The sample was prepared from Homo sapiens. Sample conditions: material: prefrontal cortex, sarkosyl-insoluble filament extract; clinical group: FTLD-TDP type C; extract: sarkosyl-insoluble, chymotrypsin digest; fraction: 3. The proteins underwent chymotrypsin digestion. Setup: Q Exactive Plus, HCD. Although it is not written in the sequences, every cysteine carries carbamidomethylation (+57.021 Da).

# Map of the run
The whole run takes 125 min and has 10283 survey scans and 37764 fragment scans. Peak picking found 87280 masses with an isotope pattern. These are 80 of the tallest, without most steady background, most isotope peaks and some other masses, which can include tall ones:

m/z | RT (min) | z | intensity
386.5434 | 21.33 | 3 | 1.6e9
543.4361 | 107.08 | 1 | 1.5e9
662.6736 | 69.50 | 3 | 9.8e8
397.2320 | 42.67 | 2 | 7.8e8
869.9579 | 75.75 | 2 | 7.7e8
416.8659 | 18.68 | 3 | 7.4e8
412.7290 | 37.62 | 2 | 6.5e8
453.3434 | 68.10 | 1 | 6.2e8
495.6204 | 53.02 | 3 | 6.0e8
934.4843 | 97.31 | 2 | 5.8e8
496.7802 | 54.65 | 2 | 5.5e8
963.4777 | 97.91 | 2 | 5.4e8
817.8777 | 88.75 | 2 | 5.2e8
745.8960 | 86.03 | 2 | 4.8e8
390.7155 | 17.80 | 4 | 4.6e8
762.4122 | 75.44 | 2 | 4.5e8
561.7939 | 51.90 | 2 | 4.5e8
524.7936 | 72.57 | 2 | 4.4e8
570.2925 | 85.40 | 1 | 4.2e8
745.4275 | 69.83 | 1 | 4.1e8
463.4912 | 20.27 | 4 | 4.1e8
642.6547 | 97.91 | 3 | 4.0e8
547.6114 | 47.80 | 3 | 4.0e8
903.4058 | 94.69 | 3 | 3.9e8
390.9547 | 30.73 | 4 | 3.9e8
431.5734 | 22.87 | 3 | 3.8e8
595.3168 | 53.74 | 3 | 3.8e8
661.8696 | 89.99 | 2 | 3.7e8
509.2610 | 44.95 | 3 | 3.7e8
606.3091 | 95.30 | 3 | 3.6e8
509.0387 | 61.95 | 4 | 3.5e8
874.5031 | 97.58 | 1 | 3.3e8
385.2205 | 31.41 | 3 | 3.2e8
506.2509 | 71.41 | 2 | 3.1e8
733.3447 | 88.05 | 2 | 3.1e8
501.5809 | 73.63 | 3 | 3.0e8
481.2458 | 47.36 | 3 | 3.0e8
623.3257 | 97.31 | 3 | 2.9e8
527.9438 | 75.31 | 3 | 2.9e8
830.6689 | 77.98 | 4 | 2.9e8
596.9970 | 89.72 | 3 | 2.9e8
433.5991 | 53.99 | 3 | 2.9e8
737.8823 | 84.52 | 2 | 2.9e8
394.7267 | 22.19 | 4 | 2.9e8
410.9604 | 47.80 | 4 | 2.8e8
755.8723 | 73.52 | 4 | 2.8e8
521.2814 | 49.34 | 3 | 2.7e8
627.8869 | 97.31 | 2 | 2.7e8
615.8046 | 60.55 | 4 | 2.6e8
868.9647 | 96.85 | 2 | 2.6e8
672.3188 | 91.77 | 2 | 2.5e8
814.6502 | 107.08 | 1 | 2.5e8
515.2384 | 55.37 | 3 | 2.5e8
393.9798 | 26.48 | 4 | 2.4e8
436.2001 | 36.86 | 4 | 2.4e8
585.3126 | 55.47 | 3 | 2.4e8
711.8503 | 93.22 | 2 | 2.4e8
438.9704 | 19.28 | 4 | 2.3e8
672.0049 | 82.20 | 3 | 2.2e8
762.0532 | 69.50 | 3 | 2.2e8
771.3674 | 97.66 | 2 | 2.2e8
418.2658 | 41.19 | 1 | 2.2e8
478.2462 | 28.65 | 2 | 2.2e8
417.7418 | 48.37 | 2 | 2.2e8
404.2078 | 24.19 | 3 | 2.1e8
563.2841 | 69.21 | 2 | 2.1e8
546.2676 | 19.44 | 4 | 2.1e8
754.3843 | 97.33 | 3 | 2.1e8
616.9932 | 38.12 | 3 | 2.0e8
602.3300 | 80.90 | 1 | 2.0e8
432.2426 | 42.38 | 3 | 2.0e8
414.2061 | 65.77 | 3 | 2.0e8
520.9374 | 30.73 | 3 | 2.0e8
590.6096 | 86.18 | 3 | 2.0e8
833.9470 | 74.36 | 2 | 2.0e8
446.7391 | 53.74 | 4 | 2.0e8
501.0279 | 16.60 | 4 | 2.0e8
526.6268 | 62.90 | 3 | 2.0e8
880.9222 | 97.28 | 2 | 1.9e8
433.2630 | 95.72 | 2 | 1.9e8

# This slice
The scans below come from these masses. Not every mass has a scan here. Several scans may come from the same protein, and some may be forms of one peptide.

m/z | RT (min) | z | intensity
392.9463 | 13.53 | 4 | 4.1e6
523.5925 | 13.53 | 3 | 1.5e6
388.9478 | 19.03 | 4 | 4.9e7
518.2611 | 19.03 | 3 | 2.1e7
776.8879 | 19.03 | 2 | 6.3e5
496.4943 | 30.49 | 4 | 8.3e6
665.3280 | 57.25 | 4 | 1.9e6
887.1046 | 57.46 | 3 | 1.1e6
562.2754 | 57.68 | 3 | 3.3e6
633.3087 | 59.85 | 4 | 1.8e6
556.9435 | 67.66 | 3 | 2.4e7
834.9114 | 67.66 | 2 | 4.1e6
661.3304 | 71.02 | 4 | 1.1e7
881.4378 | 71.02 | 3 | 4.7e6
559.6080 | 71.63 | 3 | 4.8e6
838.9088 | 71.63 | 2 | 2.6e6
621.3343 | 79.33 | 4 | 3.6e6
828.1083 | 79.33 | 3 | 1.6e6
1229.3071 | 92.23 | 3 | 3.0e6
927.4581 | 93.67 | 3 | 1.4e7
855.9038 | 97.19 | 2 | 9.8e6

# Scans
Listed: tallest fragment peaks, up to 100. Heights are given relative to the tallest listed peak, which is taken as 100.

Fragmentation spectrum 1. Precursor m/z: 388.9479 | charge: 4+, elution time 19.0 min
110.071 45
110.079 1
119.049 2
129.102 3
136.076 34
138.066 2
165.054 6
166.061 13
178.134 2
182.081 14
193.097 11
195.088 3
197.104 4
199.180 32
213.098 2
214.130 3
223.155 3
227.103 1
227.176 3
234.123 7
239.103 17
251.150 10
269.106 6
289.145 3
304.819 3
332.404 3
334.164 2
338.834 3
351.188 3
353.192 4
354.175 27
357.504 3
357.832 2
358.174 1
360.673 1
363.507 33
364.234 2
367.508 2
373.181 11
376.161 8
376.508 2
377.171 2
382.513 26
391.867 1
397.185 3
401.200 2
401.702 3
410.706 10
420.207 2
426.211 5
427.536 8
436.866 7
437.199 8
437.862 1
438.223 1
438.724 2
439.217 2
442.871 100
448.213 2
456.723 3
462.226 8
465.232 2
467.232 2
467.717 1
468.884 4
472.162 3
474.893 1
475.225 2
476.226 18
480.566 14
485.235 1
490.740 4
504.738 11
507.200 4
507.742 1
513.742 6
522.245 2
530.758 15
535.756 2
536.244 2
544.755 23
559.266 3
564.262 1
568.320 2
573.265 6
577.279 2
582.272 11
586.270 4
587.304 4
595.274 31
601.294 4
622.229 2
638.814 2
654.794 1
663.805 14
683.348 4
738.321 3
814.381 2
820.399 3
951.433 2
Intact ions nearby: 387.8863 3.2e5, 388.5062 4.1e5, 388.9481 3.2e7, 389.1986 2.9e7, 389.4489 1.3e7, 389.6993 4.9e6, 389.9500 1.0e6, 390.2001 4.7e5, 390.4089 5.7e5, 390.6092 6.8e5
Peak assignments:
* 182.08 = y1 +Y
* 239.10 = y2 +G
* 376.16 = y3 +H
* 507.20 = y4 +M
* 622.23 = y5 +D
* 595.27 = y10^2+
* 397.19 = y10^3+
* 663.81 = y11^2+ +H
* 442.87 = y11^3+
* 332.40 = y11^4+
* 480.57 = y12^3+ +I
* 227.18 = b2 +II
* 364.23 = b3 +H
* 586.27 = y10-H2O^2+
* 654.79 = y11-H2O^2+
* 199.18 = a2
* 195.09 = HG internal
* 214.13 = GR internal
* 223.16 = IH-CO internal
* 227.10 = PE internal
* 251.15 = IH internal
* 269.11 = MH internal
* 351.19 = HGR internal
* 738.32 = PEKDMH internal
* 110.07 = immonium H
* 136.08 = immonium Y
First choice: IIHGRPEKDMHGY (confidence 99%)

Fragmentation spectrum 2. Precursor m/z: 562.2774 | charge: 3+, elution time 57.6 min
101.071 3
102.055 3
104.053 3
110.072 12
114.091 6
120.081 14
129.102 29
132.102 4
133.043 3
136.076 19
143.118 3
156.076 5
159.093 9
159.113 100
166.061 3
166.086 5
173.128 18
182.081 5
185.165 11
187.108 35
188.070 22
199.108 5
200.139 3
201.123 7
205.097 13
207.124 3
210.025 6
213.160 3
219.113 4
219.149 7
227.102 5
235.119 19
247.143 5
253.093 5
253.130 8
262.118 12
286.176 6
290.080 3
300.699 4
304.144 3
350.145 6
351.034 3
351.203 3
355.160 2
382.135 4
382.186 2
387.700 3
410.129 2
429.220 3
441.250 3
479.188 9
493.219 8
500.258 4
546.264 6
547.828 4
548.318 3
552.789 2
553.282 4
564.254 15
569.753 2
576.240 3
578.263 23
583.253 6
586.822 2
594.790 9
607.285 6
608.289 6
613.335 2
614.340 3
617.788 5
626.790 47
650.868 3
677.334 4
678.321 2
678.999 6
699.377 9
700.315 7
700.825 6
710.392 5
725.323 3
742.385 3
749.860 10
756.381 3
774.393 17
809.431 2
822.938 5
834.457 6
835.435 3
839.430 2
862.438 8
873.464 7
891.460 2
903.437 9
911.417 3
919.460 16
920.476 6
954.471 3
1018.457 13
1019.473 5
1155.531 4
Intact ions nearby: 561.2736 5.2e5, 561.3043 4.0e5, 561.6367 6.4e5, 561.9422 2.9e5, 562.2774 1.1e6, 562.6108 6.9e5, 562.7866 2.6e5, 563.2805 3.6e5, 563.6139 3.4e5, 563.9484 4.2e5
Peak assignments:
* 493.22 = y4
* 564.25 = y5 +A
* 677.33 = y6 +L
* 774.39 = y7 +P
* 387.70 = y7^2+
* 903.44 = y8 +E
* 1018.46 = y9 +D
* 1155.53 = y10 +H
* 578.26 = y10^2+
* 626.79 = y11^2+ +P
* 700.32 = y12^2+ +F
* 749.86 = y13^2+ +V
* 187.11 = b2 +SV
* 286.18 = b3 +V
* 911.42 = b8
* 429.22 = y4-CH4SO
* 500.26 = y5-CH4SO
* 710.39 = y7-CH4SO
* 546.26 = y10-CH4SO^2+
* 569.75 = y10-NH3^2+
* 594.79 = y11-CH4SO^2+
* 617.79 = y11-H2O^2+
* 159.11 = a2
* 199.11 = EP-CO internal
* 207.12 = PH-CO internal
* 219.15 = VF-CO internal
* 227.10 = EP internal
* 235.12 = PH internal
* 247.14 = VF internal
* 253.09 = HD internal
* 350.15 = PHD internal
* 382.14 = HDE internal
* 382.19 = FPH internal
* 479.19 = PHDE internal
* 576.24 = PHDEP internal
* 102.06 = immonium E
* 104.05 = immonium M
* 110.07 = immonium H
* 120.08 = immonium F
First choice: SVVFPHDEPLAGRNM(+15.99) (confidence 99%)

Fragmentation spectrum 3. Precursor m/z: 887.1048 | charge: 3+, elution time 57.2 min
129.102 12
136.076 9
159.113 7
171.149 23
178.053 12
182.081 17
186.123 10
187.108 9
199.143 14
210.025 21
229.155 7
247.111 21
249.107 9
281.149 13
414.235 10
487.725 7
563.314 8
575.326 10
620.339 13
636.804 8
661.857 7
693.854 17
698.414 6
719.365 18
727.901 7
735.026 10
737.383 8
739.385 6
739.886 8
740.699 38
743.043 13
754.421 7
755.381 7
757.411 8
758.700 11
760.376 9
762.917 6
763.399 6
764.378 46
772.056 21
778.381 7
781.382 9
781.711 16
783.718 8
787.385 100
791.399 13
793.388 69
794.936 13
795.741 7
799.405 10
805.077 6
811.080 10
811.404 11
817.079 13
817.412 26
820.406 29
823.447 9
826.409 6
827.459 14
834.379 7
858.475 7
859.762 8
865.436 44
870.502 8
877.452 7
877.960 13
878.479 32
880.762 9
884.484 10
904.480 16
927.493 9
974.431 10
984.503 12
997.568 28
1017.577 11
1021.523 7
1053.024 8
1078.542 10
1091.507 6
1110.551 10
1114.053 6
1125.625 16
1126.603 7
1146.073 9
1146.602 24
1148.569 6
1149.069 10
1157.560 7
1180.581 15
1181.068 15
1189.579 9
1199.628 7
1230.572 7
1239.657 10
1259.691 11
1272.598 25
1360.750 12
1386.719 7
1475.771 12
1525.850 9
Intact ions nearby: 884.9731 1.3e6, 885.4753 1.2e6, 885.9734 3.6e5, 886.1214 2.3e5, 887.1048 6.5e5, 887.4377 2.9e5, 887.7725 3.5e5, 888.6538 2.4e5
Peak assignments:
* 182.08 = y1 +Y
* 281.15 = y2 +V
* 1272.60 = y11
* 636.80 = y11^2+
* 1230.57 = y21^2+
* 199.14 = b2 +VV
* 698.41 = b6
* 827.46 = b7 +E
* 414.24 = b7^2+
* 884.48 = b8 +G
* 997.57 = b9 +I
* 1125.63 = b10 +Q
* 563.31 = b10^2+
* 1239.66 = b11 +N
* 620.34 = b11^2+
* 1386.72 = b12 +M(+15.99)
* 693.85 = b12^2+
* 799.41 = b14^2+ +PN
* 984.50 = b17^2+ +VRD
* 1053.02 = b18^2+ +H
* 1110.55 = b19^2+ +D
* 1146.07 = b20^2+ +A
* 1189.58 = b21^2+ +S
* 1180.58 = b21-H2O^2+
* 1181.07 = b21-NH3^2+
* 171.15 = a2
* 865.44 = prec-CH4SO^3+
* 880.76 = prec-H2O^3+
* 136.08 = immonium Y
First choice: VVTERIEGIQNM(+15.99)PNVRDHDASVY isolated at M+1 (confidence 99%)

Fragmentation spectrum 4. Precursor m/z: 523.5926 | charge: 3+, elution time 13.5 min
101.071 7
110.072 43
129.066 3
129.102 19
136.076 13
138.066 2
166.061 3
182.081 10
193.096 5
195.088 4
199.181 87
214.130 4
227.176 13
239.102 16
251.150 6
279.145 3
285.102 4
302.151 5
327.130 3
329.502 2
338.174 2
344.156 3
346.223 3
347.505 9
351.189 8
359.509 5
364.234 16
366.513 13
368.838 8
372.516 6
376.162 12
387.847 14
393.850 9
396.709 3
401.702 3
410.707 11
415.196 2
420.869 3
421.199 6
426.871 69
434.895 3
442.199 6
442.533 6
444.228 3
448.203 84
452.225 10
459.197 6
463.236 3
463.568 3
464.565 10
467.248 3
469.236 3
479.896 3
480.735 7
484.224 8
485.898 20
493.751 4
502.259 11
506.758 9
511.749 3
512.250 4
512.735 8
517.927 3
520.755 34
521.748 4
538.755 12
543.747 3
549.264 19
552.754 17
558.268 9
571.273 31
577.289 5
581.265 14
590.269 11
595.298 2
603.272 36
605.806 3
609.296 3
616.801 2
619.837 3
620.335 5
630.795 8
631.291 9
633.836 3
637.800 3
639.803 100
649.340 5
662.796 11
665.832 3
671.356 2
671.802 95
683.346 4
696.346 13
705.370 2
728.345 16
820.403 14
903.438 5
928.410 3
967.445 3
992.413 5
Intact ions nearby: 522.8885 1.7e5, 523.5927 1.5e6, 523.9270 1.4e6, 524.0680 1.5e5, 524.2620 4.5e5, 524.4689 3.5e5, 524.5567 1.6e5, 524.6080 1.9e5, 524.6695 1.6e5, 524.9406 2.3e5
Compared with scan 1, this peptide measures about 15.99 Da heavier. Recurring here: that scan's b2, b3, y1, y2 and y3. Moved by the same mass, divided by the ion's charge: that scan's y10^2+ to 603.27, y11^2+ to 671.80, y11^3+ to 448.20, y12^3+ to 485.90.
Peak assignments:
* 182.08 = y1 +Y
* 239.10 = y2 +G
* 376.16 = y3 +H
* 992.41 = y8
* 603.27 = y10^2+ +GR
* 671.80 = y11^2+ +H
* 448.20 = y11^3+
* 728.35 = y12^2+ +I
* 485.90 = y12^3+
* 227.18 = b2 +II
* 364.23 = b3 +H
* 665.83 = b11^2+
* 459.20 = y4-CH4SO
* 928.41 = y8-CH4SO
* 571.27 = y10-CH4SO^2+
* 639.80 = y11-CH4SO^2+
* 662.80 = y11-H2O^2+
* 696.35 = y12-CH4SO^2+
* 346.22 = b3-H2O
* 199.18 = a2
* 502.26 = prec-CH4SO^3+
* 351.19 = HGR internal
* 110.07 = immonium H
* 136.08 = immonium Y
First choice: IIHGRPEKDM(+15.99)HGY (confidence 99%)

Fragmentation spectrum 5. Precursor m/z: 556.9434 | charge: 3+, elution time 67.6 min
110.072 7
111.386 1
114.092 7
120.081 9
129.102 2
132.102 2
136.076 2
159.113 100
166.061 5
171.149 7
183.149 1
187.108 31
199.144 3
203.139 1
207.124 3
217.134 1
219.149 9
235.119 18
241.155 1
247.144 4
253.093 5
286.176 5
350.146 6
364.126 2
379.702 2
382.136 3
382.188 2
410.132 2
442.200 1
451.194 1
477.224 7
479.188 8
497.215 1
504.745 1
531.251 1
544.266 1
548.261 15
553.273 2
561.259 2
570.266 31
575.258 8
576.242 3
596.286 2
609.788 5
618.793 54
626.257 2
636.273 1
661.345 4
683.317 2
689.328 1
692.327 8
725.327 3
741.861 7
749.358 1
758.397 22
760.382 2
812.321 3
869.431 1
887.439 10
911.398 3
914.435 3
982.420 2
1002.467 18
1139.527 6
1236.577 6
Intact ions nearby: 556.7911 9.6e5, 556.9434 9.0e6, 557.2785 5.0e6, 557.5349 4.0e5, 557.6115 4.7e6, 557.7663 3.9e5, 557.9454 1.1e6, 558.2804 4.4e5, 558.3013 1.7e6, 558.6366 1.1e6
Compared with scan 2, this peptide measures about 16.00 Da lighter. The peaks in common include scan 2's b2 and b3. Shifted by that mass, divided by the ion's charge: that scan's y4 to 477.22, y5 to 548.26, y6 to 661.35, y7 to 758.40, y7^2+ to 379.70.
Peak assignments:
* 477.22 = y4
* 548.26 = y5 +A
* 661.35 = y6 +L
* 758.40 = y7 +P
* 379.70 = y7^2+
* 887.44 = y8 +E
* 1002.47 = y9 +D
* 1139.53 = y10 +H
* 570.27 = y10^2+
* 1236.58 = y11 +P
* 618.79 = y11^2+
* 692.33 = y12^2+ +F
* 741.86 = y13^2+ +V
* 187.11 = b2 +SV
* 286.18 = b3 +V
* 504.75 = b9^2+
* 760.38 = b14^2+
* 869.43 = y8-H2O
* 561.26 = y10-H2O^2+
* 609.79 = y11-H2O^2+
* 683.32 = y12-H2O^2+
* 159.11 = a2
* 171.15 = VV-CO internal
* 199.14 = VV internal
* 207.12 = PH-CO internal
* 219.15 = VF-CO internal
* 235.12 = PH internal
* 247.14 = VF internal
* 253.09 = HD internal
* 350.15 = PHD internal
* 364.13 = HDE-H2O internal
* 382.14 = HDE internal
* 382.19 = FPH internal
* 479.19 = PHDE internal
* 497.22 = FPHD internal
* 576.24 = PHDEP internal
* 689.33 = PHDEPL internal
* 110.07 = immonium H
* 120.08 = immonium F
First choice: SVVFPHDEPLAGRNM (confidence 99%)

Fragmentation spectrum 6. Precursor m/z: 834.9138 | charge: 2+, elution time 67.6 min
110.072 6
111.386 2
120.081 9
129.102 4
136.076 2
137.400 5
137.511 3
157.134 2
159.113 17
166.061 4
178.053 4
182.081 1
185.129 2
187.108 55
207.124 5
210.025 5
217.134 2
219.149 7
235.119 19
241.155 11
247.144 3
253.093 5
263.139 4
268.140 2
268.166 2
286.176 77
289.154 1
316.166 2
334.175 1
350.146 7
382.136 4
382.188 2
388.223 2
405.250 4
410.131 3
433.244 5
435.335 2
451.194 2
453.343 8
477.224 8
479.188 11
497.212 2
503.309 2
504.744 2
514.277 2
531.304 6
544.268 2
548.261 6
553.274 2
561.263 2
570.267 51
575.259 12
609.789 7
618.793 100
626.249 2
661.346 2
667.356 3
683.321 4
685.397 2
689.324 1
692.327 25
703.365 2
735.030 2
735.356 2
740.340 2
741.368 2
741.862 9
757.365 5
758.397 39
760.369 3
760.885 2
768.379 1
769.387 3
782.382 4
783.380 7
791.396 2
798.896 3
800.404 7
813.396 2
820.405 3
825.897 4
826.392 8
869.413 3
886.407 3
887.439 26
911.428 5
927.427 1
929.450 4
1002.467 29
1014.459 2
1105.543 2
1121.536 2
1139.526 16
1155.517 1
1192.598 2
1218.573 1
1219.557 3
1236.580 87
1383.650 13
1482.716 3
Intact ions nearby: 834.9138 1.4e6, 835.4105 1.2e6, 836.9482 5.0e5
The same neutral mass as scan 5, in a different charge state and at about the same time. Shared peaks include that scan's y8, y9, y10, y10^2+, y11, y11^2+, y12^2+ and y13^2+.
Peak assignments:
* 477.22 = y4
* 548.26 = y5 +A
* 661.35 = y6 +L
* 758.40 = y7 +P
* 887.44 = y8 +E
* 1002.47 = y9 +D
* 1139.53 = y10 +H
* 570.27 = y10^2+
* 1236.58 = y11 +P
* 618.79 = y11^2+
* 1383.65 = y12 +F
* 692.33 = y12^2+
* 1482.72 = y13 +V
* 741.86 = y13^2+
* 791.40 = y14^2+ +V
* 187.11 = b2 +SV
* 286.18 = b3 +V
* 433.24 = b4 +F
* 667.36 = b6 +PH
* 782.38 = b7 +D
* 911.43 = b8 +E
* 504.74 = b9^2+ +P
* 1192.60 = b11 +LA
* 703.37 = b13^2+ +GR
* 741.37 = y7-NH3
* 561.26 = y10-H2O^2+
* 1218.57 = y11-H2O
* 1219.56 = y11-NH3
* 609.79 = y11-H2O^2+
* 683.32 = y12-H2O^2+
* 268.17 = b3-H2O
* 159.11 = a2
* 405.25 = a4
* 826.39 = prec-NH3^2+
* 157.13 = LA-CO internal
* 185.13 = LA internal
* 207.12 = PH-CO internal
* 219.15 = VF-CO internal
* 235.12 = PH internal
* 247.14 = VF internal
* 253.09 = HD internal
* 350.15 = PHD internal
* 382.14 = HDE internal
* 382.19 = FPH internal
* 479.19 = PHDE internal
* 497.21 = FPHD internal
* 689.32 = PHDEPL internal
* 110.07 = immonium H
* 120.08 = immonium F
First choice: SVVFPHDEPLAGRNM (confidence 99%)

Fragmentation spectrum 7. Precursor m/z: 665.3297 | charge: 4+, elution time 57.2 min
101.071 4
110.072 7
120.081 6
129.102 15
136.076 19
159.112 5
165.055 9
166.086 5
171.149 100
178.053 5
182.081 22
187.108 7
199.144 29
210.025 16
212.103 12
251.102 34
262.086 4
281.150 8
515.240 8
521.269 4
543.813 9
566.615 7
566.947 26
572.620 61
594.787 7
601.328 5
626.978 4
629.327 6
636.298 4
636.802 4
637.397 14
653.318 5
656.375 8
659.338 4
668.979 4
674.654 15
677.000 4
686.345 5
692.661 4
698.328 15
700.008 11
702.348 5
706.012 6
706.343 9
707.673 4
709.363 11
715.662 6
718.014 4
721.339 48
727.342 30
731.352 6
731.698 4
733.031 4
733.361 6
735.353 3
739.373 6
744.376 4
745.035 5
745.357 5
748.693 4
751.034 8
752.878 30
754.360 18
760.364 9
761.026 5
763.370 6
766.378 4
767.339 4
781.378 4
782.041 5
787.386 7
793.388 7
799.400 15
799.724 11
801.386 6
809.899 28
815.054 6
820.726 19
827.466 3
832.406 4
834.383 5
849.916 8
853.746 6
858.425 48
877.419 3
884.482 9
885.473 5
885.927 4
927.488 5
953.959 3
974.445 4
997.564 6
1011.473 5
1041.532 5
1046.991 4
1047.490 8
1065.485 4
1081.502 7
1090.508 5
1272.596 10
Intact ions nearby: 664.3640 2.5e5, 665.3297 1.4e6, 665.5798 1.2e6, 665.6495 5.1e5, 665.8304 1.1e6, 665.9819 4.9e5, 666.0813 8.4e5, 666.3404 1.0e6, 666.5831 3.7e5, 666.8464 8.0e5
Peak assignments:
* 182.08 = y1 +Y
* 281.15 = y2 +V
* 1272.60 = y11
* 636.80 = y11^2+
* 767.34 = y13^2+ +NM(+15.99)
* 820.73 = y21^3+
* 853.75 = y22^3+ +V
* 199.14 = b2 +VV
* 827.47 = b7
* 884.48 = b8 +G
* 997.56 = b9 +I
* 799.40 = b14^2+
* 793.39 = b21^3+
* 171.15 = a2
* 101.07 = immonium Q
* 110.07 = immonium H
* 136.08 = immonium Y
First choice: VVTERIEGIQNM(+15.99)PNVRDHDASVY (confidence 99%)

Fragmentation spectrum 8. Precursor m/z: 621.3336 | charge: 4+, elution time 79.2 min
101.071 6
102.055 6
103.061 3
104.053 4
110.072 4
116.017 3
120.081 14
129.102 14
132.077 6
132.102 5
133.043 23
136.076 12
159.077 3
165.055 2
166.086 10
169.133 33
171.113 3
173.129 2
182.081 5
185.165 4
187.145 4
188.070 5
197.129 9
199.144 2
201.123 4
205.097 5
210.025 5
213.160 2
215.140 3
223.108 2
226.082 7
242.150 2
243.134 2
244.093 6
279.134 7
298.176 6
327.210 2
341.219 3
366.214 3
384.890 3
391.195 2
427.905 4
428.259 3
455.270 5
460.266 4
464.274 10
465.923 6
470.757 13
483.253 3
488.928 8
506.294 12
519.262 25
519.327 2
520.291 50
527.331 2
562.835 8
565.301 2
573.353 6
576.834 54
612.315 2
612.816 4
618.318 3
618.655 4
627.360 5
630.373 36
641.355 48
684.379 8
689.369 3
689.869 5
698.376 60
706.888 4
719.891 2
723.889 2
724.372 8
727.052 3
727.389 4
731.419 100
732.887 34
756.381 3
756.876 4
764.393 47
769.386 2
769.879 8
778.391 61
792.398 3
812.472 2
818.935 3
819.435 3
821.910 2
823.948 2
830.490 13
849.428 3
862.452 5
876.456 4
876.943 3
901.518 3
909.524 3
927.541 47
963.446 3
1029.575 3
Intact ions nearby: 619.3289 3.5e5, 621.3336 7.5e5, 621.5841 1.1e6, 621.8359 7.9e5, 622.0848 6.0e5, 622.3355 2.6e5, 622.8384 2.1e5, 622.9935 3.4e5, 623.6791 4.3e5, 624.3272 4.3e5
Peak assignments:
* 205.10 = y1 +W
* 460.27 = y3 +RV
* 573.35 = y4 +I
* 630.37 = y5 +G
* 731.42 = y6 +T
* 366.21 = y6^2+
* 830.49 = y7 +V
* 927.54 = y8 +P
* 464.27 = y8^2+
* 470.76 = b10^2+
* 520.29 = b11^2+ +V
* 576.83 = b12^2+ +I
* 384.89 = b12^3+
* 641.36 = b13^2+ +E
* 427.91 = b13^3+
* 698.38 = b14^2+ +N
* 465.92 = b14^3+
* 778.39 = b15^2+ +C
* 519.26 = b15^3+
* 876.46 = b17^2+ +PV
* 618.32 = b18^3+ +T
* 727.05 = b21^3+ +GIR
* 812.47 = y7-H2O
* 909.52 = y8-H2O
* 455.27 = y8-H2O^2+
* 862.45 = y15-H2O^2+
* 689.37 = b14-H2O^2+
* 689.87 = b14-NH3^2+
* 769.39 = b15-H2O^2+
* 769.88 = b15-NH3^2+
* 159.08 = AS internal
* 169.13 = PV-CO internal
* 171.11 = GI internal
* 173.13 = VT-CO internal
* 185.17 = VI-CO internal
* 197.13 = PV internal
* 201.12 = VT internal
* 213.16 = VI internal
* 215.14 = IE-CO internal
* 226.08 = EN-H2O internal
* 243.13 = IE internal
* 244.09 = EN internal
* 298.18 = PVT internal
* 341.22 = QVI internal
* 428.26 = TGIR internal
* 101.07 = immonium Q
* 102.06 = immonium E
* 133.04 = immonium C(cam)
* 618.66 = b18^3+ isotope
* 727.39 = b21^3+ isotope
First choice: ARAASARGAQVIENCPVTGIRVW (confidence 99%)

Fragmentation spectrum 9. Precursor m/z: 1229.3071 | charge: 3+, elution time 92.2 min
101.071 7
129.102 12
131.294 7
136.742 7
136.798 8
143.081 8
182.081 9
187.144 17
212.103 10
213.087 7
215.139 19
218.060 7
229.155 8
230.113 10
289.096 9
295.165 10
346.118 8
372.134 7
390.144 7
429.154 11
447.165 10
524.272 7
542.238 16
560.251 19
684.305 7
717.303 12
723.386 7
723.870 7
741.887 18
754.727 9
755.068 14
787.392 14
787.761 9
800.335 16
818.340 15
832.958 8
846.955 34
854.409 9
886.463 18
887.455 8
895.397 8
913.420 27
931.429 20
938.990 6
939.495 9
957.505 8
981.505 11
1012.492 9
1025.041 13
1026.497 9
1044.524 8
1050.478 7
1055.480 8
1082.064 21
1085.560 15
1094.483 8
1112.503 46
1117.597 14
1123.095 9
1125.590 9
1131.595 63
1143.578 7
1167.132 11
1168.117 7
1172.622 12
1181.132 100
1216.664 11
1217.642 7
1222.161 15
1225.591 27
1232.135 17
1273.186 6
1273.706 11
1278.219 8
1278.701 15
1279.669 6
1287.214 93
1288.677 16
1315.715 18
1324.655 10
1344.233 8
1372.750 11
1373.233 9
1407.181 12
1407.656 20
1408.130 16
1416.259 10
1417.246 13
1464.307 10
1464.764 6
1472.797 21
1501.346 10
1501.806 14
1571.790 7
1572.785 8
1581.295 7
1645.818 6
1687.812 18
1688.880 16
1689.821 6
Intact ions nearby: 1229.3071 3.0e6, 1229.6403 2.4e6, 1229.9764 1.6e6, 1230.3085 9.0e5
Peak assignments:
* 182.08 = y1 +Y
* 295.17 = y2 +L
* 524.27 = y4 +QT
* 684.31 = y5 +C
* 854.41 = y7 +LG
* 1055.48 = y10 +GGS
* 1112.50 = y11 +G
* 1225.59 = y12 +I
* 1324.66 = y13 +V
* 787.39 = b8
* 886.46 = b9 +V
* 957.51 = b10 +A
* 1085.56 = b11 +Q
* 741.89 = b15^2+
* 846.96 = b17^2+ +PL
* 938.99 = b19^2+ +PS
* 1025.04 = b21^2+ +TA
* 1082.06 = b22^2+ +N
* 1131.60 = b23^2+ +V
* 1181.13 = b24^2+ +V
* 1287.21 = b26^2+ +VI
* 1315.72 = b27^2+ +G
* 1344.23 = b28^2+ +G
* 1372.75 = b29^2+ +G
* 1416.26 = b30^2+ +S
* 1472.80 = b31^2+ +L
* 1094.48 = y11-H2O
* 939.50 = b10-H2O
* 1464.76 = b15-H2O
* 1123.10 = b23-NH3^2+
* 1172.62 = b24-NH3^2+
* 1222.16 = b25-NH3^2+
* 1278.70 = b26-NH3^2+
* 187.14 = TL-CO internal
* 212.10 = QT-H2O internal
* 215.14 = TL internal
* 218.06 = GC internal
* 230.11 = QT internal
* 289.10 = CQ internal
* 346.12 = GCQ internal
* 372.13 = CQT-H2O internal
* 390.14 = CQT internal
* 447.17 = GCQT internal
* 101.07 = immonium Q
First choice: KEGQGTSVVAQGPSRPLPSTANVVVIGGGSLGCQTLY isolated at M+1 (confidence 99%)

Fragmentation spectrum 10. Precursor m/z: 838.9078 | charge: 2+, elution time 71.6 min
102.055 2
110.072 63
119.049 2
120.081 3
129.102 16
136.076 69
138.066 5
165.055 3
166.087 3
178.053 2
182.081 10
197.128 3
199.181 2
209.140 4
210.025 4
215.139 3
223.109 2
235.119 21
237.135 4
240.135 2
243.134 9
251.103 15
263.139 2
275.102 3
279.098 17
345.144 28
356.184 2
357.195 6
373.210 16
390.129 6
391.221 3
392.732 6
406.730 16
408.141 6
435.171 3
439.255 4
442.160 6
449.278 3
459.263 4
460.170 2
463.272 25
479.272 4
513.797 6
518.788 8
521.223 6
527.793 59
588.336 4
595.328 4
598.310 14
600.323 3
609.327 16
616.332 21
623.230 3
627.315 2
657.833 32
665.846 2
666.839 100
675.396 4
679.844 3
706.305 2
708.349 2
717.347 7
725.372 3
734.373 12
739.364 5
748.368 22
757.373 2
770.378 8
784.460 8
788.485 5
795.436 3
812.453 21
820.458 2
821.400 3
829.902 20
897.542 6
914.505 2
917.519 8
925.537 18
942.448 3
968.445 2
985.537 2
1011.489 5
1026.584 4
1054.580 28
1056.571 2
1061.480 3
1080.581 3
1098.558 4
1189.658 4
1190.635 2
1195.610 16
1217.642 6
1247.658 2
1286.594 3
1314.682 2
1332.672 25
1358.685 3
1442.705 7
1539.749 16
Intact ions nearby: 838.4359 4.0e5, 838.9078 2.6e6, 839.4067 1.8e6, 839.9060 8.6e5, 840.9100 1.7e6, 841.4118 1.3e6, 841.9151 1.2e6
Peak assignments:
* 182.08 = y1 +Y
* 345.14 = y2 +Y
* 460.17 = y3 +D
* 623.23 = y4 +Y
* 1061.48 = y8
* 1286.59 = y11 +GPA
* 1442.71 = y12 +R
* 1539.75 = y13 +P
* 770.38 = y13^2+
* 235.12 = b2 +HP
* 391.22 = b3 +R
* 616.33 = b6 +GPA
* 357.20 = b7^2+ +P
* 812.45 = b8 +V
* 406.73 = b8^2+
* 925.54 = b9 +L
* 463.27 = b9^2+
* 1054.58 = b10 +E
* 527.79 = b10^2+
* 1217.64 = b11 +Y
* 609.33 = b11^2+
* 1332.67 = b12 +D
* 666.84 = b12^2+
* 748.37 = b13^2+ +Y
* 442.16 = y3-H2O
* 373.21 = b3-H2O
* 518.79 = b10-H2O^2+
* 600.32 = b11-H2O^2+
* 657.83 = b12-H2O^2+
* 739.36 = b13-H2O^2+
* 588.34 = a6
* 784.46 = a8
* 897.54 = a9
* 1026.58 = a10
* 829.90 = prec-H2O^2+
* 197.13 = PV internal
* 215.14 = LE-CO internal
* 243.13 = LE internal
* 251.10 = YD-CO internal
* 279.10 = YD internal
* 390.13 = EYD-H2O internal
* 408.14 = EYD internal
* 439.26 = PVLE internal
* 479.27 = PRGPA internal
* 521.22 = LEYD internal
* 717.35 = PVLEYD internal
* 102.06 = immonium E
* 110.07 = immonium H
* 136.08 = immonium Y
First choice: HPRGPAPVLEYDYY (confidence 99%)

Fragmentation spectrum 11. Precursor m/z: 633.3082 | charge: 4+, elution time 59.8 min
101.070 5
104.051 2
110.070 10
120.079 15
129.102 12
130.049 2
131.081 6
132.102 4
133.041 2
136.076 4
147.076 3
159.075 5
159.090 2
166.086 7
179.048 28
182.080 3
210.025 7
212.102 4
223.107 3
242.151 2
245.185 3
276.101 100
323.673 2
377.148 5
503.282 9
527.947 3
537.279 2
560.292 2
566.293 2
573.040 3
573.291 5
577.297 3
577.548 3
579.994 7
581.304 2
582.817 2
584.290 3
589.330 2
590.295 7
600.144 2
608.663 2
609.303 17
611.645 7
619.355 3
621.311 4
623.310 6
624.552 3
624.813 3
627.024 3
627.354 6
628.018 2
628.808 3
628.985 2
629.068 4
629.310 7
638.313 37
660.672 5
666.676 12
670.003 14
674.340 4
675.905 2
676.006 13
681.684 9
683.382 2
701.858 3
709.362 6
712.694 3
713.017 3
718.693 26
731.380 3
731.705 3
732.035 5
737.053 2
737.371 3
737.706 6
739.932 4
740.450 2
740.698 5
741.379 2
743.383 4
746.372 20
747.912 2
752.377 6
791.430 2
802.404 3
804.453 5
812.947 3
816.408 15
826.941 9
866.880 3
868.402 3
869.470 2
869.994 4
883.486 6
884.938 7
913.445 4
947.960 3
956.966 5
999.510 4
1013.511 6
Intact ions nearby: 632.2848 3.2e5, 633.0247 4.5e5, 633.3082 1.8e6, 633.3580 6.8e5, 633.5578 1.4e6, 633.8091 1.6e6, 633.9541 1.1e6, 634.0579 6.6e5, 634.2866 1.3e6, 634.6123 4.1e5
Peak assignments:
* 179.05 = y1 +C
* 276.10 = y2 +P
* 377.15 = y3 +T
* 701.86 = b13^2+
* 752.38 = b14^2+ +T
* 816.41 = b15^2+ +Q
* 884.94 = b16^2+ +H
* 590.30 = b16^3+
* 913.45 = b17^2+ +G
* 609.30 = b17^3+
* 956.97 = b18^2+ +S
* 638.31 = b18^3+
* 1013.51 = b19^2+ +I
* 676.01 = b19^3+
* 718.69 = b20^3+ +Q
* 947.96 = b18-H2O^2+
* 628.81 = prec-H2O^4+
* 242.15 = IQ internal
* 101.07 = immonium Q
* 110.07 = immonium H
* 120.08 = immonium F
* 133.04 = immonium C(cam)
First choice: TDDFGVRRVAGVETQHGSIQTPC (confidence 90%)

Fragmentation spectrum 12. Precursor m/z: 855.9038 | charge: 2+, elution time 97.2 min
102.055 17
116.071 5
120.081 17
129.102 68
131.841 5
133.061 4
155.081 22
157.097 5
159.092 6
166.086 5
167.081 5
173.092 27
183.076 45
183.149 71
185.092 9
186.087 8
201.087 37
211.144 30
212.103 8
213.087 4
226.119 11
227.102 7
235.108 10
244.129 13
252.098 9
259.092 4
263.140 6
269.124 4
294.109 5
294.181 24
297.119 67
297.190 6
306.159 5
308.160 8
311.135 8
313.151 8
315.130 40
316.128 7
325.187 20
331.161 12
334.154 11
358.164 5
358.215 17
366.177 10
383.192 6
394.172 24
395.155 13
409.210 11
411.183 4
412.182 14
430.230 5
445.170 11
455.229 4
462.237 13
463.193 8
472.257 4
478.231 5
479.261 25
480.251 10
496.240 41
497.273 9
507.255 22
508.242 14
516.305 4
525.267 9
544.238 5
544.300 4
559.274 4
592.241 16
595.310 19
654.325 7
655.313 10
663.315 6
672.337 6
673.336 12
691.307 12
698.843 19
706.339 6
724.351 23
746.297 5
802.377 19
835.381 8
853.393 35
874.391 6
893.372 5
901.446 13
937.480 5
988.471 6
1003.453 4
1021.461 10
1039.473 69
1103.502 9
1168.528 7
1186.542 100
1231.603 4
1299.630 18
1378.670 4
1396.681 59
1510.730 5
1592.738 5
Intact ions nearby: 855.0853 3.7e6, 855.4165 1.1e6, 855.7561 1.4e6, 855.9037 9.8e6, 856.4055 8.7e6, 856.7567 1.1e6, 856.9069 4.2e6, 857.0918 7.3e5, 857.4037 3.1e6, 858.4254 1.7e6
Peak assignments:
* 166.09 = y1 +F
* 294.18 = y2 +K
* 409.21 = y3 +D
* 496.24 = y4 +S
* 595.31 = y5 +V
* 724.35 = y6 +E
* 853.39 = y7 +E
* 1039.47 = y8 +W
* 1186.54 = y9 +F
* 1299.63 = y10 +I
* 1396.68 = y11 +P
* 698.84 = y11^2+
* 1510.73 = y12 +N
* 201.09 = b2 +EA
* 315.13 = b3 +N
* 412.18 = b4 +P
* 525.27 = b5 +I
* 672.34 = b6 +F
* 478.23 = y4-H2O
* 706.34 = y6-H2O
* 835.38 = y7-H2O
* 1021.46 = y8-H2O
* 1168.53 = y9-H2O
* 1378.67 = y11-H2O
* 183.08 = b2-H2O
* 297.12 = b3-H2O
* 394.17 = b4-H2O
* 395.16 = b4-NH3
* 507.26 = b5-H2O
* 508.24 = b5-NH3
* 654.33 = b6-H2O
* 655.31 = b6-NH3
* 102.06 = a1
* 173.09 = a2
* 497.27 = a5
* 183.15 = PI-CO internal
* 186.09 = AN internal
* 211.14 = PI internal
* 212.10 = NP internal
* 244.13 = DK internal
* 259.09 = EE internal
* 306.16 = FW-CO internal
* 313.15 = SDK-H2O internal
* 316.13 = WE internal
* 325.19 = NPI internal
* 331.16 = SDK internal
* 334.15 = FW internal
* 358.22 = PIF internal
* 430.23 = VSDK internal
* 445.17 = WEE internal
* 472.26 = NPIF internal
* 544.24 = WEEV internal
* 592.24 = FWEE internal
* 673.34 = PIFWE internal
* 802.38 = PIFWEE internal
* 120.08 = immonium F
* 159.09 = immonium W
First choice: EANPIFWEEVSDKF (confidence 99%)

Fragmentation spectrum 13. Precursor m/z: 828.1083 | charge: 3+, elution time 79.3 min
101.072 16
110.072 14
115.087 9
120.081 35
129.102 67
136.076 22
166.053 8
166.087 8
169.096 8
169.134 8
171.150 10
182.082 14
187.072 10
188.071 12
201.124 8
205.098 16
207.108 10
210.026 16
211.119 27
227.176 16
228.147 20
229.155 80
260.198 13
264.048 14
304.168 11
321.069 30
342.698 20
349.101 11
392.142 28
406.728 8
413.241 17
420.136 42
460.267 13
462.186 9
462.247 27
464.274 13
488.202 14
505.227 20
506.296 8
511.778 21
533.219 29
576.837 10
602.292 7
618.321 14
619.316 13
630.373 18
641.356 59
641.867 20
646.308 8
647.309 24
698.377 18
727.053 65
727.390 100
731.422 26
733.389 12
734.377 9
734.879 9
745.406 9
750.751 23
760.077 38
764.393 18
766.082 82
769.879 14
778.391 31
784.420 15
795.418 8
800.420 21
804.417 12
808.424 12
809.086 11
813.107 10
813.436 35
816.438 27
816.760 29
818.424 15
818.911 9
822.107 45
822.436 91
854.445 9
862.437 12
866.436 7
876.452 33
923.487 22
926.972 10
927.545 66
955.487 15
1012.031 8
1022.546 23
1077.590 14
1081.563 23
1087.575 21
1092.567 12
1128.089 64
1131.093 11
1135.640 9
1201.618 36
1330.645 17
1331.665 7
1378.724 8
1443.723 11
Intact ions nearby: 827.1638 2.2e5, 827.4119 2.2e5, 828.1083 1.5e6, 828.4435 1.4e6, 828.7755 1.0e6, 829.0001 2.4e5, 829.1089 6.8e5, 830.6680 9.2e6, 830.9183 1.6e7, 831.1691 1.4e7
The same neutral mass as scan 8, in a different charge state and at about the same time. The peaks in common include that scan's b15^2+, b17^2+, y1, y3, y5, y6, y8 and y8^2+.
Peak assignments:
* 205.10 = y1 +W
* 304.17 = y2 +V
* 460.27 = y3 +R
* 630.37 = y5 +GI
* 731.42 = y6 +T
* 927.55 = y8 +PV
* 464.27 = y8^2+
* 1087.58 = y9 +C
* 1201.62 = y10 +N
* 1330.65 = y11 +E
* 1092.57 = y20^2+
* 1128.09 = y21^2+ +A
* 228.15 = b2 +AR
* 342.70 = b7^2+
* 406.73 = b9^2+ +GA
* 576.84 = b12^2+ +QVI
* 641.36 = b13^2+ +E
* 698.38 = b14^2+ +N
* 778.39 = b15^2+ +C
* 876.45 = b17^2+ +PV
* 926.97 = b18^2+ +T
* 955.49 = b19^2+ +G
* 1012.03 = b20^2+ +I
* 211.12 = b2-NH3
* 795.42 = b9-NH3
* 923.49 = b10-NH3
* 462.25 = b10-NH3^2+
* 1022.55 = b11-NH3
* 511.78 = b11-NH3^2+
* 1135.64 = b12-NH3
* 1378.72 = b14-NH3
* 769.88 = b15-NH3^2+
* 1081.56 = b21-NH3^2+
* 1131.09 = b22-NH3^2+
* 822.11 = prec-H2O^3+
* 822.44 = prec-NH3^3+
* 201.12 = VT internal
* 101.07 = immonium Q
First choice: ARAASARGAQVIENCPVTGIRVW (confidence 99%)

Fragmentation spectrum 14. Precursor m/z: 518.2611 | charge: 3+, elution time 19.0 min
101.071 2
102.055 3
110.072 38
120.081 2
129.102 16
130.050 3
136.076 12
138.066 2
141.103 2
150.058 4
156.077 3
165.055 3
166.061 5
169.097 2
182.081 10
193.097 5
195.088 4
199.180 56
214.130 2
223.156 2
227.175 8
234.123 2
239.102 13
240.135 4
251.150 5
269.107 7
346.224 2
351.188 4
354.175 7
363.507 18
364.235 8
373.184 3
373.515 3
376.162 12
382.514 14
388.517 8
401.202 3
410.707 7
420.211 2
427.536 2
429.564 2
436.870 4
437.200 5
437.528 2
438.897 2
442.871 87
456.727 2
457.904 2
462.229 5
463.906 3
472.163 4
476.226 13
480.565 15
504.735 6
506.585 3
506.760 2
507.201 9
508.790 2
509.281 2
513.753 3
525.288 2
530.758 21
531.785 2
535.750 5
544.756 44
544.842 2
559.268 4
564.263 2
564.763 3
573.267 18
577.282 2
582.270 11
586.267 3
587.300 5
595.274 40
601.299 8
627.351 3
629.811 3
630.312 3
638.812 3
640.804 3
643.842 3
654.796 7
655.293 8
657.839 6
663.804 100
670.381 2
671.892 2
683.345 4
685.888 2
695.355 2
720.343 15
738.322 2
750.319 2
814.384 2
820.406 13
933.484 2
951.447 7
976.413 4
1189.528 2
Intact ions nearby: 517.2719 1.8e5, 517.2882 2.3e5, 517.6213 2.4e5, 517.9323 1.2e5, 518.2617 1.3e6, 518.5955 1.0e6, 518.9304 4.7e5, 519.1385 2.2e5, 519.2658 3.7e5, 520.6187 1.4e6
The same neutral mass as scan 1, in a different charge state and at about the same time. Recurring here: that scan's y1, y2, y3, y4, y10^2+, y11^2+, y11^3+ and y12^3+.
Peak assignments:
* 182.08 = y1 +Y
* 239.10 = y2 +G
* 376.16 = y3 +H
* 507.20 = y4 +M
* 750.32 = y6 +KD
* 976.41 = y8 +PE
* 595.27 = y10^2+ +GR
* 663.80 = y11^2+ +H
* 442.87 = y11^3+
* 720.34 = y12^2+ +I
* 480.57 = y12^3+
* 227.18 = b2 +II
* 364.24 = b3 +H
* 657.84 = b11^2+
* 586.27 = y10-H2O^2+
* 654.80 = y11-H2O^2+
* 655.29 = y11-NH3^2+
* 346.22 = b3-H2O
* 199.18 = a2
* 195.09 = HG internal
* 214.13 = GR internal
* 223.16 = IH-CO internal
* 251.15 = IH internal
* 269.11 = MH internal
* 351.19 = HGR internal
* 738.32 = PEKDMH internal
* 102.06 = immonium E
* 110.07 = immonium H
* 136.08 = immonium Y
First choice: IIHGRPEKDMHGY (confidence 99%)

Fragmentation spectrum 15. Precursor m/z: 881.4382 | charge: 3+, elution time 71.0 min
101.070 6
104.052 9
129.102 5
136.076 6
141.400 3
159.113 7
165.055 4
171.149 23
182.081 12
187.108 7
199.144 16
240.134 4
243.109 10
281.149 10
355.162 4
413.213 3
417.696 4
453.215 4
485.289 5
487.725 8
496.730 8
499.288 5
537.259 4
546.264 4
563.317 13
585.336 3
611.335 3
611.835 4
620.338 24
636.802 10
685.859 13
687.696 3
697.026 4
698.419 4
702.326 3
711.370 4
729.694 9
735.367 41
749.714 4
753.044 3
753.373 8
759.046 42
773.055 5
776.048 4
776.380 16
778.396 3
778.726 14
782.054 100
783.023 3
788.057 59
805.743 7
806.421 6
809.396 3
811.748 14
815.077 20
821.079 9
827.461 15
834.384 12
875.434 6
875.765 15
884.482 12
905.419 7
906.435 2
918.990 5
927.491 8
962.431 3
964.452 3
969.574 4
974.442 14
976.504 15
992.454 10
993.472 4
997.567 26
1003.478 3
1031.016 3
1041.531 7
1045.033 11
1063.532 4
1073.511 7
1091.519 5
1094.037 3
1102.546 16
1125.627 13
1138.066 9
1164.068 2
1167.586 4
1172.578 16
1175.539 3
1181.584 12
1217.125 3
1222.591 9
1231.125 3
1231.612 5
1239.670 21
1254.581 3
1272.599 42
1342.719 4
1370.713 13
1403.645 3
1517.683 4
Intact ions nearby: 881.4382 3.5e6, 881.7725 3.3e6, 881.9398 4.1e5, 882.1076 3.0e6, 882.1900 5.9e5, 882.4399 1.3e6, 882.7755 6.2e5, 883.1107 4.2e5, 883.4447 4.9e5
Compared with scan 7, this peptide measures about 16.00 Da lighter. Shared peaks include that scan's b2, b7, b8, b9, y1, y2, y11 and y11^2+.
Peak assignments:
* 182.08 = y1 +Y
* 281.15 = y2 +V
* 962.43 = y8
* 1175.54 = y10 +NV
* 1272.60 = y11 +P
* 636.80 = y11^2+
* 1403.65 = y12 +M
* 702.33 = y12^2+
* 1517.68 = y13 +N
* 1222.59 = y21^2+
* 199.14 = b2 +VV
* 585.34 = b5 +TER
* 698.42 = b6 +I
* 827.46 = b7 +E
* 884.48 = b8 +G
* 997.57 = b9 +I
* 499.29 = b9^2+
* 1125.63 = b10 +Q
* 563.32 = b10^2+
* 1239.67 = b11 +N
* 620.34 = b11^2+
* 1370.71 = b12 +M
* 685.86 = b12^2+
* 918.99 = b16^2+
* 976.50 = b17^2+ +D
* 1045.03 = b18^2+ +H
* 1102.55 = b19^2+ +D
* 1138.07 = b20^2+ +A
* 1181.58 = b21^2+ +S
* 1231.13 = b22^2+ +V
* 1254.58 = y11-H2O
* 611.34 = b11-H2O^2+
* 1094.04 = b19-NH3^2+
* 1172.58 = b21-H2O^2+
* 171.15 = a2
* 969.57 = a9
* 1342.72 = a12
* 875.43 = prec-H2O^3+
* 875.77 = prec-NH3^3+
* 159.11 = SV-CO internal
* 187.11 = SV internal
* 243.11 = QN internal
* 413.21 = GIQN internal
* 101.07 = immonium Q
* 104.05 = immonium M
* 136.08 = immonium Y
* 611.84 = b11-H2O^2+ isotope
First choice: VVTERIEGIQNMPNVRDHDASVY (confidence 99%)

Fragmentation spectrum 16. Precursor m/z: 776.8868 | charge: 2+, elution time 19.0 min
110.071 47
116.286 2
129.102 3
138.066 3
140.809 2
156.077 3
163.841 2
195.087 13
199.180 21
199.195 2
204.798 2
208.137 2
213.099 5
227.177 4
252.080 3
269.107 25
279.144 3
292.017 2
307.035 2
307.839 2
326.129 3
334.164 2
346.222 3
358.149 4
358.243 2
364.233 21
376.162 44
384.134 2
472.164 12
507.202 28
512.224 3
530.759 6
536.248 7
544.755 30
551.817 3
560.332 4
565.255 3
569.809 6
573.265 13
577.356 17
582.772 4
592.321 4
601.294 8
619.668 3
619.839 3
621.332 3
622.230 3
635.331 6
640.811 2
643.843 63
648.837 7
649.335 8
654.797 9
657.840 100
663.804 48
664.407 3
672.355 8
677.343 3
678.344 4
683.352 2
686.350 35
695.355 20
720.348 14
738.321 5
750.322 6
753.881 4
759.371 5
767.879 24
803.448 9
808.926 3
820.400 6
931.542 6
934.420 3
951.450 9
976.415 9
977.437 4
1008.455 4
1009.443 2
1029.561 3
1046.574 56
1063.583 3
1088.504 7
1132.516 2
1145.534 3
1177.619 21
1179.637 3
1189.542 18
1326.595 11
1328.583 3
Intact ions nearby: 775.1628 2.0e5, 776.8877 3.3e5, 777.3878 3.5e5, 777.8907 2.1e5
Same neutral mass as scan 14, in a different charge state and at about the same time. Shared peaks include that scan's b3, b11^2+, y3, y4, y6, y8, y11^2+ and y12^2+.
Peak assignments:
* 376.16 = y3 +HGY
* 507.20 = y4 +M
* 622.23 = y5 +D
* 750.32 = y6 +K
* 976.42 = y8 +PE
* 1132.52 = y9 +R
* 1189.54 = y10 +G
* 1326.60 = y11 +H
* 663.80 = y11^2+
* 720.35 = y12^2+ +I
* 227.18 = b2 +II
* 364.23 = b3 +H
* 577.36 = b5 +GR
* 803.45 = b7 +PE
* 931.54 = b8 +K
* 1046.57 = b9 +D
* 1177.62 = b10 +M
* 657.84 = b11^2+ +H
* 686.35 = b12^2+ +G
* 358.15 = y3-H2O
* 654.80 = y11-H2O^2+
* 346.22 = b3-H2O
* 560.33 = b5-NH3
* 648.84 = b11-H2O^2+
* 649.34 = b11-NH3^2+
* 677.34 = b12-H2O^2+
* 199.18 = a2
* 767.88 = prec-H2O^2+
* 195.09 = HG internal
* 269.11 = MH internal
* 326.13 = MHG internal
* 384.13 = DMH internal
* 512.22 = KDMH internal
* 738.32 = PEKDMH internal
* 110.07 = immonium H
First choice: IIHGRPEKDMHGY (confidence 99%)

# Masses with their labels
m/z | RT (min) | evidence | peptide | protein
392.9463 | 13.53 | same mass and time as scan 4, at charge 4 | IIHGRPEKDM(+15.99)HGY | SARDH
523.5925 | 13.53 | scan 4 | IIHGRPEKDM(+15.99)HGY | SARDH
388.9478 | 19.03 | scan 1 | IIHGRPEKDMHGY | SARDH
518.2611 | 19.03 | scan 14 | IIHGRPEKDMHGY | SARDH
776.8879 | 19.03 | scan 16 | IIHGRPEKDMHGY | SARDH
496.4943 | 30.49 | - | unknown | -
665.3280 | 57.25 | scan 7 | VVTERIEGIQNM(+15.99)PNVRDHDASVY | SARDH
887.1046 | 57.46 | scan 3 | VVTERIEGIQNM(+15.99)PNVRDHDASVY isolated at M+1 | SARDH
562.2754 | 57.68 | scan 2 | SVVFPHDEPLAGRNM(+15.99) | SARDH
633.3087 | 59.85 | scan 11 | TDDFGVRRVAGVETQHGSIQTPC | SARDH
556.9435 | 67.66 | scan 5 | SVVFPHDEPLAGRNM | SARDH
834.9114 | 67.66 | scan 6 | SVVFPHDEPLAGRNM | SARDH
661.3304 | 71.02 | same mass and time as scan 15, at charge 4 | VVTERIEGIQNMPNVRDHDASVY | SARDH
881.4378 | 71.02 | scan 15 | VVTERIEGIQNMPNVRDHDASVY | SARDH
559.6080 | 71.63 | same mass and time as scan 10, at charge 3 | HPRGPAPVLEYDYY | SARDH
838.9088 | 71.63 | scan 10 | HPRGPAPVLEYDYY | SARDH
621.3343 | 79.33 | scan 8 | ARAASARGAQVIENCPVTGIRVW | SARDH
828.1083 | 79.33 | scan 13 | ARAASARGAQVIENCPVTGIRVW | SARDH
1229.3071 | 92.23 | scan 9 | KEGQGTSVVAQGPSRPLPSTANVVVIGGGSLGCQTLY isolated at M+1 | SARDH
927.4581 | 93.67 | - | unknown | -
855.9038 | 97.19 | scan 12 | EANPIFWEEVSDKF | SARDH

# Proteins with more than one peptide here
- Scans 1, 2, 3, 4, 5, 6, 7, 8, 9, 10, 11, 12, 13, 14, 15 and 16: 8 peptides of Sarcosine dehydrogenase, mitochondrial (SARDH, Q9UL12). These scans cover residues 47-83, 221-266, 296-318, 332-345, 428-440, 469-483 and 512-525 of its 918 residues.